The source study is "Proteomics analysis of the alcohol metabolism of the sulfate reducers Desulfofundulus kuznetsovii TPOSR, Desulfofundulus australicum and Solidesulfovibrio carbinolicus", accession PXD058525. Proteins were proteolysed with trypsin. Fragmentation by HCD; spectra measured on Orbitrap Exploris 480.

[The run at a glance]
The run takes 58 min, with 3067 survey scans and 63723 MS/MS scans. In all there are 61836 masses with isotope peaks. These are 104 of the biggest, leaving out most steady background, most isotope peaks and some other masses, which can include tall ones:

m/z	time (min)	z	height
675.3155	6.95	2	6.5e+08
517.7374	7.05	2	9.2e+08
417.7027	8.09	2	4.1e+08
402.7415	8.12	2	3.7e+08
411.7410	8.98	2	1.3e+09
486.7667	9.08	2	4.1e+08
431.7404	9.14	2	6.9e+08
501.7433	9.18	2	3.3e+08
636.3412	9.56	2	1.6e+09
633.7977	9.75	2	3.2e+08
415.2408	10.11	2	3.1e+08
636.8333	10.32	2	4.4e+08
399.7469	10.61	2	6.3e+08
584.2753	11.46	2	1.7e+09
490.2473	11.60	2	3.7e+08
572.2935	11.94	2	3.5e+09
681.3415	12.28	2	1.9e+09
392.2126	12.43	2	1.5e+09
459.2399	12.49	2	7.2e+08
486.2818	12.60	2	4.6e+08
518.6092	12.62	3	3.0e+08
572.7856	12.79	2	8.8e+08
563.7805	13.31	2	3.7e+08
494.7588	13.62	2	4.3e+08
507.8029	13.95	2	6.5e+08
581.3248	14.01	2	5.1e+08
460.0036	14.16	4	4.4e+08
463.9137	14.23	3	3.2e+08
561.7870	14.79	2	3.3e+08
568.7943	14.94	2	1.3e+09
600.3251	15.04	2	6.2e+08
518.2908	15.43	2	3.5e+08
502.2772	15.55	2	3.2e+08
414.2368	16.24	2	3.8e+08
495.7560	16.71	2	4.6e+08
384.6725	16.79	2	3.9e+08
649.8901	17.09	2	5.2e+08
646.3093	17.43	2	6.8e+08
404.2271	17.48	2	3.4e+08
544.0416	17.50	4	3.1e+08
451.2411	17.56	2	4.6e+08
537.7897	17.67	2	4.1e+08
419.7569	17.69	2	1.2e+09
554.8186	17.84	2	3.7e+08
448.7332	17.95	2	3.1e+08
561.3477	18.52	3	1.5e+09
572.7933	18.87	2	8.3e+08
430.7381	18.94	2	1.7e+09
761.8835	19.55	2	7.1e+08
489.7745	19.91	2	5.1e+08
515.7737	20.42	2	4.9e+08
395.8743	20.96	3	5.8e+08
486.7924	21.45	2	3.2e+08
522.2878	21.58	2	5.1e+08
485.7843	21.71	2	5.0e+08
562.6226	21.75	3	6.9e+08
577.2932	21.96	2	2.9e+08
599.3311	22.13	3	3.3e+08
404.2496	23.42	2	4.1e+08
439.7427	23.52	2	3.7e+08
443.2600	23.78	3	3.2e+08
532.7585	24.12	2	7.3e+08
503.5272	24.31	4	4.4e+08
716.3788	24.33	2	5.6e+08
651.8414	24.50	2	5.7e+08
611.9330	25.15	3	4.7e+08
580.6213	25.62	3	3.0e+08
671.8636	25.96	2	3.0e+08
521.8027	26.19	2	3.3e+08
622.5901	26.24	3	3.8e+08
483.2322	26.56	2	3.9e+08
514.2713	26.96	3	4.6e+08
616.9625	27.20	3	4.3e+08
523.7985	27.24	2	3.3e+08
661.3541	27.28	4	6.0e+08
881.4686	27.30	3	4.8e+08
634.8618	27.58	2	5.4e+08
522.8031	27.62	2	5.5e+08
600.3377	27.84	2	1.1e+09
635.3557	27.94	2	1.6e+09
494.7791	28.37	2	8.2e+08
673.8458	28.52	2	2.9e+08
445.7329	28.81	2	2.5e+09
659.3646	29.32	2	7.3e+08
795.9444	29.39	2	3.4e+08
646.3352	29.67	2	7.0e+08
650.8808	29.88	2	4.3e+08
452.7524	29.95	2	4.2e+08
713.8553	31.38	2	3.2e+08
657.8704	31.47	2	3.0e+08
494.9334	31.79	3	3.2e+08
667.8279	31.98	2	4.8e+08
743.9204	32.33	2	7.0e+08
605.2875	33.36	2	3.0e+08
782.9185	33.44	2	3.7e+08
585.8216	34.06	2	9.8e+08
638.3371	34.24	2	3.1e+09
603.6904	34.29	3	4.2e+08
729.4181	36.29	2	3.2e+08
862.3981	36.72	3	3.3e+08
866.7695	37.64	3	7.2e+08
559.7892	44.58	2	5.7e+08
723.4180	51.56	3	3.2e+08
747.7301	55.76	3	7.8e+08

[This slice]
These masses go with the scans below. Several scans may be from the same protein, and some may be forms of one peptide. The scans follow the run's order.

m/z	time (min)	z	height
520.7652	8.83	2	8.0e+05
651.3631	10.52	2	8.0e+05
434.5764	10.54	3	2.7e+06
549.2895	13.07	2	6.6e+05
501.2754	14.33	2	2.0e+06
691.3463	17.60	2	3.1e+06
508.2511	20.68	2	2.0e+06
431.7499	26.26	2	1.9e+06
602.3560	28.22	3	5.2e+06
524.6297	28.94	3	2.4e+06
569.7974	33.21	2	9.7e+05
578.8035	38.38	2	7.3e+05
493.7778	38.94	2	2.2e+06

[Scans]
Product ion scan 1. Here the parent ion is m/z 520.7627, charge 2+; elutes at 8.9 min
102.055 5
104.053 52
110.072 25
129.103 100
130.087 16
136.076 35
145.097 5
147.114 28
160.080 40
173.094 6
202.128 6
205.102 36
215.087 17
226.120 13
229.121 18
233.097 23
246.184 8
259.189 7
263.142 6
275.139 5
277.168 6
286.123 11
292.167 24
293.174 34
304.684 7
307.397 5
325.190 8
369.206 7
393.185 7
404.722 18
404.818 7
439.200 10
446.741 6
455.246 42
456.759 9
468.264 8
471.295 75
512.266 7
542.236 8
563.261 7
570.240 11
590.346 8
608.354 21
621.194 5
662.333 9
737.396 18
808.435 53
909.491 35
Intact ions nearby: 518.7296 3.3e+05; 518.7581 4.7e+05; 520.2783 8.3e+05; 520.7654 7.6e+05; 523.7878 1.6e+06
Peak labels: y1 +K (147.114); y2 +V (246.184); y4 +PQ (471.295); y5 +H (608.354); y5 2+ (304.684); y6 +E (737.396); y6 2+ (369.206); y7 +A (808.435); y7 2+ (404.722); y8 +T (909.491); y8 2+ (455.246); b2 +MT (233.097); b5 +AEH (570.240); y1-H2O (129.103); y1-NH3 (130.087); y8-NH3 2+ (446.741); b2-H2O (215.087); b3-H2O (286.123); b8-NH3 2+ (439.200); a2 (205.102); int TA-CO (145.097); int TA (173.094); int PQ (226.120); int PQV (325.190); imm E (102.055); imm M (104.053); imm H (110.072)
Proposed peptide: MTAEHPQVK (probable)
From: Polysaccharide biosynthesis protein (C3Y92_18940, A0A4P6HPH4, Solidesulfovibrio carbinolicus)

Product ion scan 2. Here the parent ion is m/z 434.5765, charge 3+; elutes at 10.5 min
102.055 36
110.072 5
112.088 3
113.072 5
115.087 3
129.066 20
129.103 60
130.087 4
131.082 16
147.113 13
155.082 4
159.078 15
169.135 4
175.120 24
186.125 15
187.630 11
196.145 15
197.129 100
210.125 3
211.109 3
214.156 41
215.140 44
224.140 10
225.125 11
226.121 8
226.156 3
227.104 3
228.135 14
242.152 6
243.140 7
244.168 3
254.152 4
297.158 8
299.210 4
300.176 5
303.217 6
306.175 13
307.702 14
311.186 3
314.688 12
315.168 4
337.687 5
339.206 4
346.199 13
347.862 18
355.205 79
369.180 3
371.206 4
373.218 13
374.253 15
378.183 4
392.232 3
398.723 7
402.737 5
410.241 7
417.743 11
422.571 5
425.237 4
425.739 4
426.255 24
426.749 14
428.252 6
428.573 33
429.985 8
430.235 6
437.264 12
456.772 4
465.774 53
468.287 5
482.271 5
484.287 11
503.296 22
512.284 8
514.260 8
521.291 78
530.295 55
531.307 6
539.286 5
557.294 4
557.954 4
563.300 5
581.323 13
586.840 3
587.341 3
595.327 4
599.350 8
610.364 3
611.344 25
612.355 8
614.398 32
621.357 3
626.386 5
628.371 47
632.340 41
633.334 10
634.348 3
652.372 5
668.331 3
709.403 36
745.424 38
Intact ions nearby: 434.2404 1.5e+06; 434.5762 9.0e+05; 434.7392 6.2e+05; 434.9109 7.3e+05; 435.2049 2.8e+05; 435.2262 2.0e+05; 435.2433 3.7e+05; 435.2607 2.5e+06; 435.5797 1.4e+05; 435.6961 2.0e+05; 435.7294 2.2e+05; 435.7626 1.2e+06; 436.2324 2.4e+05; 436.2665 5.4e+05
Peak labels: y1 +R (175.120); y2 +K (303.217); y3 +A (374.253); y3 2+ (187.630); y4 +E (503.296); y5 +E (632.340); y6 +I (745.424); y6 2+ (373.218); y7 2+ +K (437.264); y8 2+ +G (465.774); y9 2+ +E (530.295); y10 2+ +I (586.840); b5 (557.294); y8-H2O 2+ (456.772); y9-H2O 2+ (521.291); b2-H2O (225.125); b5-H2O (539.286); b6-H2O (652.372); a1 (102.055); a2 (215.140); precursor-H2O 3+ (428.573); int EGK-H2O (297.158); int GKI (299.210); int EGK (315.168); int IEGK (428.252); imm R-NH3 (112.088); y10 2+ isotope (587.341)
Proposed peptide: EIEGKIEEAKR (confident)
From: Polysaccharide biosynthesis protein (C3Y92_18940, A0A4P6HPH4, Solidesulfovibrio carbinolicus)

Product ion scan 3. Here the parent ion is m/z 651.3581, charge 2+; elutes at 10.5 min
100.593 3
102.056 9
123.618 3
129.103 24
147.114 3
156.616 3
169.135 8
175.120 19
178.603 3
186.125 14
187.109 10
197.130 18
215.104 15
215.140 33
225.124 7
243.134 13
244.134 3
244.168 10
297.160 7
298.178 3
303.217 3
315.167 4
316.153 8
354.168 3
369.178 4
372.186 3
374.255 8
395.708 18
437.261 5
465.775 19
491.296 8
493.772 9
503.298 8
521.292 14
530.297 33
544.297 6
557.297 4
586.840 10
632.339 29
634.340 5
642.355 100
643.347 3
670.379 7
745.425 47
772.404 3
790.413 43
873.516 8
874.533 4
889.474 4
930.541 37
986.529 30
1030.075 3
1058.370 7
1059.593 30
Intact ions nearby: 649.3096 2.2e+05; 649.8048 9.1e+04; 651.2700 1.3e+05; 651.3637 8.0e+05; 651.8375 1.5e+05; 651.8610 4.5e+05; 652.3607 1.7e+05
Same neutral mass as scan 2, in a different charge state and at about the same time. The peaks in common include scan 2's y3, y4, y5, y6, y7 2+, y8 2+, y9 2+ and y10 2+.
Peak labels: y1 +R (175.120); y2 +K (303.217); y3 +A (374.255); y4 +E (503.298); y5 +E (632.339); y6 +I (745.425); y7 +K (873.516); y7 2+ (437.261); y8 +G (930.541); y8 2+ (465.775); y9 +E (1059.593); y9 2+ (530.297); y10 2+ +I (586.840); b2 +EI (243.134); b5 +EGK (557.297); b6 +I (670.379); y9-H2O 2+ (521.292); b2-H2O (225.124); b3-H2O (354.168); a1 (102.056); a2 (215.140); precursor-H2O 2+ (642.355); int GK (186.125); int EGK-H2O (297.160); int EGK (315.167)
Proposed peptide: EIEGKIEEAKR (confident)
From: Polysaccharide biosynthesis protein (C3Y92_18940, A0A4P6HPH4, Solidesulfovibrio carbinolicus)

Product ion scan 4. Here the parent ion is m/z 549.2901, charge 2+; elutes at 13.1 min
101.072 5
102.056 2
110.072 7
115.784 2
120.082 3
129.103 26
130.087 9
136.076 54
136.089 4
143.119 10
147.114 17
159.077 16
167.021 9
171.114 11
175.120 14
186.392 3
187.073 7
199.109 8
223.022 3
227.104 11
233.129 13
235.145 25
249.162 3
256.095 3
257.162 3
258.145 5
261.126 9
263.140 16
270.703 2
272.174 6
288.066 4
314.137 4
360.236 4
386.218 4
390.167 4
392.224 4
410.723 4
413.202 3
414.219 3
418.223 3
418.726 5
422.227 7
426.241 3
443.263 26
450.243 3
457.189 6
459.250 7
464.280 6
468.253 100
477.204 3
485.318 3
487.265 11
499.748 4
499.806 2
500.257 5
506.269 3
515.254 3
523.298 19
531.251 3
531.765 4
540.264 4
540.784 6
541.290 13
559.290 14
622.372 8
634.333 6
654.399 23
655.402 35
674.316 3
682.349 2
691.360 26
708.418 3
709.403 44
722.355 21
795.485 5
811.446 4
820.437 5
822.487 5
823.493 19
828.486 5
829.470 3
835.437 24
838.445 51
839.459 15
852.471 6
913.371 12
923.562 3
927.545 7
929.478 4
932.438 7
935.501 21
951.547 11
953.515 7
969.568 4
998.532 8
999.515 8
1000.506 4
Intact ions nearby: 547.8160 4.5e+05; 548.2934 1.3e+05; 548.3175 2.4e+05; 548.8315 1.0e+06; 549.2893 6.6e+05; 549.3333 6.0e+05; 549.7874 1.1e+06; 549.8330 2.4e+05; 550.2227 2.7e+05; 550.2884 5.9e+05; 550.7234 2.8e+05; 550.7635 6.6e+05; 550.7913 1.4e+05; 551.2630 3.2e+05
Peak labels: y1 +K (147.114); y4 +SST (422.227); y5 +H (559.290); y6 +Y (722.355); y7 +L (835.437); y7 2+ (418.223); y8 2+ +Y (499.748); b2 +VY (263.140); y1-H2O (129.103); y1-NH3 (130.087); a2 (235.145); precursor-NH3 2+ (540.784); imm H (110.072); imm Y (136.076)
Proposed peptide: VYLYHSSTK (probable)
From: Polysaccharide biosynthesis protein (C3Y92_18940, A0A4P6HPH4, Solidesulfovibrio carbinolicus)

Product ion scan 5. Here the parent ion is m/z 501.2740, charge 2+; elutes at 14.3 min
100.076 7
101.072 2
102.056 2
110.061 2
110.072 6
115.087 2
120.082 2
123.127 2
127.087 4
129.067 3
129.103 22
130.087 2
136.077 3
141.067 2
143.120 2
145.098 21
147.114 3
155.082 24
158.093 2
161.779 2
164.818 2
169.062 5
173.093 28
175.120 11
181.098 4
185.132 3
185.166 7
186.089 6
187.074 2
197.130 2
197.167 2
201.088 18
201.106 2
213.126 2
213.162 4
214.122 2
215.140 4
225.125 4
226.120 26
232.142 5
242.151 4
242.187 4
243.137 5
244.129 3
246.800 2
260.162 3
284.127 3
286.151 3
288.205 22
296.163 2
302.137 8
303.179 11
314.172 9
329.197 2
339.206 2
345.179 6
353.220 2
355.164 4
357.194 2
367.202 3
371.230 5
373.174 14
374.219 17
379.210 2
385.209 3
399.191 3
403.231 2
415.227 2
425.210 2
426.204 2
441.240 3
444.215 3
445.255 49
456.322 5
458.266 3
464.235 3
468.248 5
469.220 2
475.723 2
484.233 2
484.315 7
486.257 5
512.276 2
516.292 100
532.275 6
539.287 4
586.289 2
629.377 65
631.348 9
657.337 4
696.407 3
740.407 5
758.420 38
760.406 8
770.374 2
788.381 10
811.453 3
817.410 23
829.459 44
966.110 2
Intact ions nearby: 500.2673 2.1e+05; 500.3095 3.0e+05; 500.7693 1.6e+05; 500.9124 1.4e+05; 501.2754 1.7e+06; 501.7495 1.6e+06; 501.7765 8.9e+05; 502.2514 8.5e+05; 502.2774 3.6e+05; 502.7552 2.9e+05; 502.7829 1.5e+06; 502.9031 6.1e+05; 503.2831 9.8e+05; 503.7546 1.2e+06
Peak labels: y1 +R (175.120); y2 +G (232.142); y3 +A (303.179); y4 +A (374.219); y5 +A (445.255); y6 +A (516.292); y7 +L (629.377); y8 +E (758.420); y9 +A (829.459); b2 +AT (173.093); b3 +A (244.129); b4 +E (373.174); b5 +L (486.257); y1-NH3 (158.093); y3-NH3 (286.151); y4-NH3 (357.194); y8-H2O (740.407); y9-H2O (811.453); b2-H2O (155.082); b3-H2O (226.120); b4-H2O (355.164); b5-H2O (468.248); b6-H2O (539.287); a2 (145.098); a4 (345.179); a5 (458.266); int AG-CO (101.072); int AG (129.067); int LA (185.132); int AE (201.088); int EL-CO (215.140); int EL-H2O (225.125); int EL (243.137); int TAE-H2O (284.127); int AEL-H2O (296.163); int TAE (302.137); int AEL (314.172); int AELA (385.209); imm E (102.056)
Proposed peptide: ATAELAAAAGR (confident)
From: Polysaccharide biosynthesis protein (C3Y92_18940, A0A4P6HPH4, Solidesulfovibrio carbinolicus)
Likely interfering peptide: GQGEVEDLR/2 at m/z 501.75, with b2 (186.089); y2 (288.205); y3 (403.231); y4 (532.275); y5 (631.348); y7 (817.410)

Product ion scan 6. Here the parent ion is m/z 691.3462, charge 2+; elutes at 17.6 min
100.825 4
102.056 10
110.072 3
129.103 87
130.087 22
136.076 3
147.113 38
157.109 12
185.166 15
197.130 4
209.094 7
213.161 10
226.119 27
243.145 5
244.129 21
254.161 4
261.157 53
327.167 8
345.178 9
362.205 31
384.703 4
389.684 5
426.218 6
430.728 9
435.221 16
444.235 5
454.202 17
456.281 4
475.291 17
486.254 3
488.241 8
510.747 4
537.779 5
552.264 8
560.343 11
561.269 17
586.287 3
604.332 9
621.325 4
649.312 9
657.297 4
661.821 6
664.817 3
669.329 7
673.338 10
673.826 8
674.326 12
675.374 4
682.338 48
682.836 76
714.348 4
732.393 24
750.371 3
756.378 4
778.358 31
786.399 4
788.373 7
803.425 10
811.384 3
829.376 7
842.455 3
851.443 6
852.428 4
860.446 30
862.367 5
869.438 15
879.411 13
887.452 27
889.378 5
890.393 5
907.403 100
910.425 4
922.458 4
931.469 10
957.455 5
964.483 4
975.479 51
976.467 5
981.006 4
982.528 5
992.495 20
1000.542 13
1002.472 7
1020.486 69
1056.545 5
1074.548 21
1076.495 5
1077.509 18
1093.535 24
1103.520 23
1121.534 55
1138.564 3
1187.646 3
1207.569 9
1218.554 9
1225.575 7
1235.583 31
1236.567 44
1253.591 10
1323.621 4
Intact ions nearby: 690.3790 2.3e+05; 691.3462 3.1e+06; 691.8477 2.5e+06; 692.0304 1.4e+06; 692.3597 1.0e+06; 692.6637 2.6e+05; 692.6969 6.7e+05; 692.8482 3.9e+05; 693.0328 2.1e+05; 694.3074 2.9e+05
Peak labels: y1 +K (147.113); y2 +N (261.157); y3 +T (362.205); y4 +L (475.291); y5 +E (604.332); y10 (1225.575); b2 +RP (254.161); b4 +MT (486.254); b5 +Y (649.312); b6 +E (778.358); b6 2+ (389.684); b7 +E (907.403); b7 2+ (454.202); b8 +L (1020.486); b8 2+ (510.747); b9 +T (1121.534); b9 2+ (561.269); b10 +N (1235.583); y1-H2O (129.103); y1-NH3 (130.087); y2-H2O (243.145); y2-NH3 (244.129); y3-NH3 (345.178); y7-NH3 (879.411); y10-H2O (1207.569); b8-H2O (1002.472); b9-H2O (1103.520); b9-H2O 2+ (552.264); b10-NH3 (1218.554); a8 (992.495); a9 (1093.535); precursor-H2O 2+ (682.338); precursor-NH3 2+ (682.836); imm E (102.056); imm Y (136.076)
Proposed peptide: RPMTYEELTNK (confident)
From: Polysaccharide biosynthesis protein (C3Y92_18940, A0A4P6HPH4, Solidesulfovibrio carbinolicus)

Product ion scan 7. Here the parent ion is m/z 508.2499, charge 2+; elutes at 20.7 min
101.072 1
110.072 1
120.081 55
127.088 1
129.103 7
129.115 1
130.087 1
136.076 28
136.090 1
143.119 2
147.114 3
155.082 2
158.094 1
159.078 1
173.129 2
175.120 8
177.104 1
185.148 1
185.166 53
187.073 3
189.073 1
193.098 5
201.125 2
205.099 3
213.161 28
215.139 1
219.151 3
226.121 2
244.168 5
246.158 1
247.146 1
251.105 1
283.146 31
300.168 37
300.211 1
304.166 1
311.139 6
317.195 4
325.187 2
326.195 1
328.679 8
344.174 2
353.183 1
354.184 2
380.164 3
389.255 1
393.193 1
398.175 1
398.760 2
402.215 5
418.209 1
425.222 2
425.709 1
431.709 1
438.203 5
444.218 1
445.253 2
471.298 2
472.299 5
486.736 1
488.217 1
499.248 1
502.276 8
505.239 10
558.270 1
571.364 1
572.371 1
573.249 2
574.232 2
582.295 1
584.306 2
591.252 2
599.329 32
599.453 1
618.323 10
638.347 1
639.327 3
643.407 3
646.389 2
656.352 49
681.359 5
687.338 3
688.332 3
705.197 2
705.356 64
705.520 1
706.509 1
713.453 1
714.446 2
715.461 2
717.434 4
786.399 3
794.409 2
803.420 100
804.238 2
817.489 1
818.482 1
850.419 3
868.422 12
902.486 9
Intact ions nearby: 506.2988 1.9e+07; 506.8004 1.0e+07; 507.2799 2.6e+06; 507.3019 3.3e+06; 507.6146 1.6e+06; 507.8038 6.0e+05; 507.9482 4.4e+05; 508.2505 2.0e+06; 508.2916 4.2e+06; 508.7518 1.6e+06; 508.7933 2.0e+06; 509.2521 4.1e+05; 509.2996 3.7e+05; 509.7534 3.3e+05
Peak labels: y1 +R (175.120); y2 +E (304.166); y3 +N (418.209); y4 +S (505.239); y5 +L (618.323); y6 +S (705.356); y6 2+ (353.183); y7 +Y (868.422); b2 +FY (311.139); b3 +S (398.175); y1-NH3 (158.094); y4-NH3 (488.217); y6-H2O (687.338); y6-NH3 (688.332); y6-H2O 2+ (344.174); y7-H2O (850.419); y7-H2O 2+ (425.709); b3-H2O (380.164); a2 (283.146); precursor-H2O 2+ (499.248); imm F (120.081); imm R (129.115); imm Y (136.076)
Proposed peptide: FYSLSNER (confident)
From: Polysaccharide biosynthesis protein (C3Y92_18940, A0A4P6HPH4, Solidesulfovibrio carbinolicus)
Likely interfering peptide: QSDLM[Oxidation]IVAGTVNKK/3 at m/z 507.28, with y1 (147.114); y3 (389.255); b5 (591.252); y6 (646.389); y7 (717.434)

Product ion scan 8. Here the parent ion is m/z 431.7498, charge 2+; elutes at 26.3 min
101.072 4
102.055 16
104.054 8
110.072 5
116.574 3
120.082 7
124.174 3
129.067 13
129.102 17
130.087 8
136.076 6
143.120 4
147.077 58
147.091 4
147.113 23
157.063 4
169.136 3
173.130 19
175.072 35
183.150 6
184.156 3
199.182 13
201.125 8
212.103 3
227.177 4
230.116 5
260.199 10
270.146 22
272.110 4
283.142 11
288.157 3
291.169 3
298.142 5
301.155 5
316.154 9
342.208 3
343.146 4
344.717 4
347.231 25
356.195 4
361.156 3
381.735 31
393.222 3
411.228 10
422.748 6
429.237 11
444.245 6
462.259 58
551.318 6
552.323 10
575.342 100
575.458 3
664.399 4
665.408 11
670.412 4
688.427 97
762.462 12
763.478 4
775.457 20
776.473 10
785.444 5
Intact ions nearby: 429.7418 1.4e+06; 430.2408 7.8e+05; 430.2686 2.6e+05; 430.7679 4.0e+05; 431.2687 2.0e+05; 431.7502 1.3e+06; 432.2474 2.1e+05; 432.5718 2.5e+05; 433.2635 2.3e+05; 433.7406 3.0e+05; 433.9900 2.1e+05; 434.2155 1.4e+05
Peak labels: y1 +K (147.113); y2 +L (260.199); y3 +S (347.231); y4 +D (462.259); y5 +I (575.342); y6 +L (688.427); y6 2+ (344.717); y7 +S (775.457); b2 +SS (175.072); b3 +L (288.157); y1-H2O (129.102); y1-NH3 (130.087); y4-H2O (444.245); y6-H2O (670.412); b2-H2O (157.063); b3-H2O (270.146); a2 (147.077); precursor-H2O 2+ (422.748); int SL-CO (173.130); int LI-CO (199.182); int SL (201.125); int LI (227.177); int IDS-H2O (298.142); int IDS (316.154); int SLID (429.237)
Proposed peptide: SSLIDSLK (confident)
From: Polysaccharide biosynthesis protein (C3Y92_18940, A0A4P6HPH4, Solidesulfovibrio carbinolicus)

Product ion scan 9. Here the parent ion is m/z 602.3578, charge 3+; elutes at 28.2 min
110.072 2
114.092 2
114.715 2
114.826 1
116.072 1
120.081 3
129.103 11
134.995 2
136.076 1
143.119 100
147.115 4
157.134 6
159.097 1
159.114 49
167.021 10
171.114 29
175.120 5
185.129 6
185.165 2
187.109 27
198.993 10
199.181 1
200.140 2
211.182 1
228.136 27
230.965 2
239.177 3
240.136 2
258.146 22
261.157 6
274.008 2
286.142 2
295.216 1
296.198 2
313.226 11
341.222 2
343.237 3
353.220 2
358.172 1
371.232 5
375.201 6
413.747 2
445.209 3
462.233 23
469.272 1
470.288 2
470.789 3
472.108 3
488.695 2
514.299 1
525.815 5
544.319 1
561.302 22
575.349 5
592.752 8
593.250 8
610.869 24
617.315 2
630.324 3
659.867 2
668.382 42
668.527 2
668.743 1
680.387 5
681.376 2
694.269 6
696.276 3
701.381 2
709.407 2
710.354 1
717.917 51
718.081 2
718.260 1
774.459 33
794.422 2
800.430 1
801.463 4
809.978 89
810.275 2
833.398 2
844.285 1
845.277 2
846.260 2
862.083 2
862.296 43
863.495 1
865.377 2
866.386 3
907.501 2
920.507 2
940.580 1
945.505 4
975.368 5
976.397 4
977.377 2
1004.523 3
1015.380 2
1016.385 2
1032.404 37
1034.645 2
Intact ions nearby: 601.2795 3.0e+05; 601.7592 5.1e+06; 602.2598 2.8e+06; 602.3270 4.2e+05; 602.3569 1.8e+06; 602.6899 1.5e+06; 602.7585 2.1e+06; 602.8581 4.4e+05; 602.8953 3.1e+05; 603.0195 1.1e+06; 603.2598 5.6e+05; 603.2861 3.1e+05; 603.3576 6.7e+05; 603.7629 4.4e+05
Peak labels: y1 +R (175.120); y6 (680.387); y8 2+ +TR (469.272); y9 2+ +L (525.815); y10 2+ +V (575.349); y11 2+ +A (610.869); y12 2+ +D (668.382); y13 2+ +V (717.917); y14 2+ +L (774.459); y15 2+ +A (809.978); b2 +SV (187.109); b3 +A (258.146); b4 +L (371.232); y8-NH3 (920.507); y12-NH3 2+ (659.867); y13-NH3 2+ (709.407); y15-NH3 2+ (801.463); b3-H2O (240.136); b4-H2O (353.220); a2 (159.114); a4 (343.237); int VA-CO (143.119); int AL-CO (157.134); int VA (171.114); int AL (185.129); int VDA (286.142); imm H (110.072)
Proposed peptide: SVALVDAVLTRPSLHAR (confident)
From: Polysaccharide biosynthesis protein (C3Y92_18940, A0A4P6HPH4, Solidesulfovibrio carbinolicus)

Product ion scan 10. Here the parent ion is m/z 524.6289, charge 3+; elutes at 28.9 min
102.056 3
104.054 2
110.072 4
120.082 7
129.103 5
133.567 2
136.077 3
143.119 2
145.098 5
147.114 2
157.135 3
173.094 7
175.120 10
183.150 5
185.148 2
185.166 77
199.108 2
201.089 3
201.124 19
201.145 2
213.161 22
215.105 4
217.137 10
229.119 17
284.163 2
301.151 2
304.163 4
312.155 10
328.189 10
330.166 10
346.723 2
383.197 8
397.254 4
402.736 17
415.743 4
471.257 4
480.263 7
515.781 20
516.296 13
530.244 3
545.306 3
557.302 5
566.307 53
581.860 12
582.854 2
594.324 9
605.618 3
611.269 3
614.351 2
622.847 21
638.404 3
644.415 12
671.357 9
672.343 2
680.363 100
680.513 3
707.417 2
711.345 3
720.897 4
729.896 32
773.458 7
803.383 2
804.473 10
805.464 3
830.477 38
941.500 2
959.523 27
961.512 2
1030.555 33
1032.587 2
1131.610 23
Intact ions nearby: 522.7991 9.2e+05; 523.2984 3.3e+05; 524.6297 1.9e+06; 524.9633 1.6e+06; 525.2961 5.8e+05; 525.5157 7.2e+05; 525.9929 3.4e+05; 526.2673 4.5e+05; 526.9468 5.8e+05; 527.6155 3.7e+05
Peak labels: y1 +R (175.120); y2 +E (304.163); y5 +KLV (644.415); y6 +E (773.458); y7 +G (830.477); y7 2+ (415.743); y8 +E (959.523); y8 2+ (480.263); y9 +A (1030.555); y9 2+ (515.781); y10 +T (1131.610); y10 2+ (566.307); y11 2+ +L (622.847); y12 2+ +D (680.363); y13 2+ +V (729.896); b2 +IV (213.161); b3 +D (328.189); y8-H2O (941.500); y8-H2O 2+ (471.257); y10-H2O 2+ (557.302); y12-H2O 2+ (671.357); y13-H2O 2+ (720.897); a2 (185.166); int TA-CO (145.098); int TA (173.094); int AE (201.089); int DL-CO (201.124); int VD (215.105); int DL (229.119); int DLT-H2O (312.155); int DLT (330.166); imm E (102.056)
Proposed peptide: IVDLTAEGEKLVER (confident)
From: Polysaccharide biosynthesis protein (C3Y92_18940, A0A4P6HPH4, Solidesulfovibrio carbinolicus)

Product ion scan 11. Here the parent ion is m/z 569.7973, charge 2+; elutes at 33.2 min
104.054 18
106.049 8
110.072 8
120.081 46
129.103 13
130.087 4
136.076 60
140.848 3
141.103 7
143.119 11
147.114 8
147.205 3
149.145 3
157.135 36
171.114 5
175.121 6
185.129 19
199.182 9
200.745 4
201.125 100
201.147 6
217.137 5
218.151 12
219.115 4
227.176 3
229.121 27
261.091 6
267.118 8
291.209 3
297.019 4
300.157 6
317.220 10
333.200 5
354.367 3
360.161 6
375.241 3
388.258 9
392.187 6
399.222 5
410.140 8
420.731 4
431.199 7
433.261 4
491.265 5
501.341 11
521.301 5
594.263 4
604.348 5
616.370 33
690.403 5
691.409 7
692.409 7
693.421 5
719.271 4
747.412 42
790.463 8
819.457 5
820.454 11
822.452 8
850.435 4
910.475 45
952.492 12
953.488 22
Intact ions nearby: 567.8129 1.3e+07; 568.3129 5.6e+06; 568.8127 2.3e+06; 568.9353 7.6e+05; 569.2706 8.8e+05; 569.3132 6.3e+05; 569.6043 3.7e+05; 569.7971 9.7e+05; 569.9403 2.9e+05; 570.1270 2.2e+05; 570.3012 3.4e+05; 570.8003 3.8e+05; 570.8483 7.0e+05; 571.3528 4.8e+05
Peak labels: y1 +K (147.114); y2 +A (218.151); y3 +V (317.220); y4 +A (388.258); y5 +L (501.341); y6 +D (616.370); y7 +M (747.412); y8 +Y (910.475); b2 +DL (229.121); b3 +Y (392.187); y1-H2O (129.103); y1-NH3 (130.087); a2 (201.125); int AV-CO (143.119); int LA-CO (157.135); int AV (171.114); int LA (185.129); int DLA (300.157); int MDL (360.161); int YMD (410.140); int MDLA (431.199); imm M (104.054); imm Y (136.076)
Proposed peptide: DLYMDLAVAK (confident)
From: Polysaccharide biosynthesis protein (C3Y92_18940, A0A4P6HPH4, Solidesulfovibrio carbinolicus)

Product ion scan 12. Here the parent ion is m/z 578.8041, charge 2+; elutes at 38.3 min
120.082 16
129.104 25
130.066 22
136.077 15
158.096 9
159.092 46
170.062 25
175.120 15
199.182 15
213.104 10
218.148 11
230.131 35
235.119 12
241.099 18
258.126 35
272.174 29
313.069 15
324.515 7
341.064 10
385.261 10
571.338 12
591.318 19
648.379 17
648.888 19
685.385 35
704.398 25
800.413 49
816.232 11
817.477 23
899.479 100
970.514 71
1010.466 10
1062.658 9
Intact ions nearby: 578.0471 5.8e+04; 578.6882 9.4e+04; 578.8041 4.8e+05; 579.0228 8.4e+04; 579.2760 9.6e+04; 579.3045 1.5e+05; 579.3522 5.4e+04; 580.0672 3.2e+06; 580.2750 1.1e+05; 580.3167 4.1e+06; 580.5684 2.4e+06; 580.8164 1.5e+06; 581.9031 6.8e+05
Peak labels: y1 +R (175.120); y2 +P (272.174); y3 +L (385.261); y4 +W (571.338); y5 +N (685.385); y6 +D (800.413); y7 +V (899.479); y8 +A (970.514); b2 +WA (258.126); y1-NH3 (158.096); a2 (230.131); imm W (159.092)
Proposed peptide: WAVDNWLPR (confident)
From: Polysaccharide biosynthesis protein (C3Y92_18940, A0A4P6HPH4, Solidesulfovibrio carbinolicus)

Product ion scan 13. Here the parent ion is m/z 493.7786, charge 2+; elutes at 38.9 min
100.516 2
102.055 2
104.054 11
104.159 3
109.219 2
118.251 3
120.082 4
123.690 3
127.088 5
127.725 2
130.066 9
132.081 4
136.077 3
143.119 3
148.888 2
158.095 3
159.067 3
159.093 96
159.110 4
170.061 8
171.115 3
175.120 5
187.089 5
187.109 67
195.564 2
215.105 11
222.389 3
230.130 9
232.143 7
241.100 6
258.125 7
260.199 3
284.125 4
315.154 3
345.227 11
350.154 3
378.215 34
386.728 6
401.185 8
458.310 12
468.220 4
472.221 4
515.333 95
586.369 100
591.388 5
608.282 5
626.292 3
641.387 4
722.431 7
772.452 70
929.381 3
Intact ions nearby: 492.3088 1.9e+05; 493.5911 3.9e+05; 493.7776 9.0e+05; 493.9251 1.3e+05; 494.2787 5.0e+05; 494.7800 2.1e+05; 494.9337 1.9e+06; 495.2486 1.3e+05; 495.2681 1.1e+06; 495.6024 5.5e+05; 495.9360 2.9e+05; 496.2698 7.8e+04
Peak labels: y1 +R (175.120); y2 +G (232.143); y3 +L (345.227); y4 +L (458.310); y5 +G (515.333); y6 +A (586.369); y7 +W (772.452); y7 2+ (386.728); b2 +DV (215.105); b3 +W (401.185); b4 +A (472.221); y1-NH3 (158.095); y7-NH3 2+ (378.215); a2 (187.109); int GL-CO (143.119); int GL (171.115); int WA-CO (230.130); int WA (258.125); imm W (159.093)
Proposed peptide: DVWAGLLGR (confident)
From: Polysaccharide biosynthesis protein (C3Y92_18940, A0A4P6HPH4, Solidesulfovibrio carbinolicus)

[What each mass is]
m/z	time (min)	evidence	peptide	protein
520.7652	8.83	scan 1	MTAEHPQVK	Polysaccharide biosynthesis protein (A0A4P6HPH4)
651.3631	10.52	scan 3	EIEGKIEEAKR	Polysaccharide biosynthesis protein (A0A4P6HPH4)
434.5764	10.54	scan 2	EIEGKIEEAKR	Polysaccharide biosynthesis protein (A0A4P6HPH4)
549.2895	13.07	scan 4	VYLYHSSTK	Polysaccharide biosynthesis protein (A0A4P6HPH4)
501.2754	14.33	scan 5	ATAELAAAAGR	Polysaccharide biosynthesis protein (A0A4P6HPH4)
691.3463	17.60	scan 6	RPMTYEELTNK	Polysaccharide biosynthesis protein (A0A4P6HPH4)
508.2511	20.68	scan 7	FYSLSNER	Polysaccharide biosynthesis protein (A0A4P6HPH4)
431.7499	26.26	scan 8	SSLIDSLK	Polysaccharide biosynthesis protein (A0A4P6HPH4)
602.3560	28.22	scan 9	SVALVDAVLTRPSLHAR	Polysaccharide biosynthesis protein (A0A4P6HPH4)
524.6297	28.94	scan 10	IVDLTAEGEKLVER	Polysaccharide biosynthesis protein (A0A4P6HPH4)
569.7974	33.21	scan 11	DLYMDLAVAK	Polysaccharide biosynthesis protein (A0A4P6HPH4)
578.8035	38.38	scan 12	WAVDNWLPR	Polysaccharide biosynthesis protein (A0A4P6HPH4)
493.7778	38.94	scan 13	DVWAGLLGR	Polysaccharide biosynthesis protein (A0A4P6HPH4)

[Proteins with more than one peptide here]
- Scans 1, 2, 3, 4, 5, 6, 7, 8, 9, 10, 11, 12 and 13: 12 peptides of Polysaccharide biosynthesis protein (C3Y92_18940, A0A4P6HPH4, Solidesulfovibrio carbinolicus). These scans cover residues 45-53, 117-125, 129-139, 231-252, 289-296, 301-310, 313-332, 557-573, 682-692 and 710-718 of its 729 residues.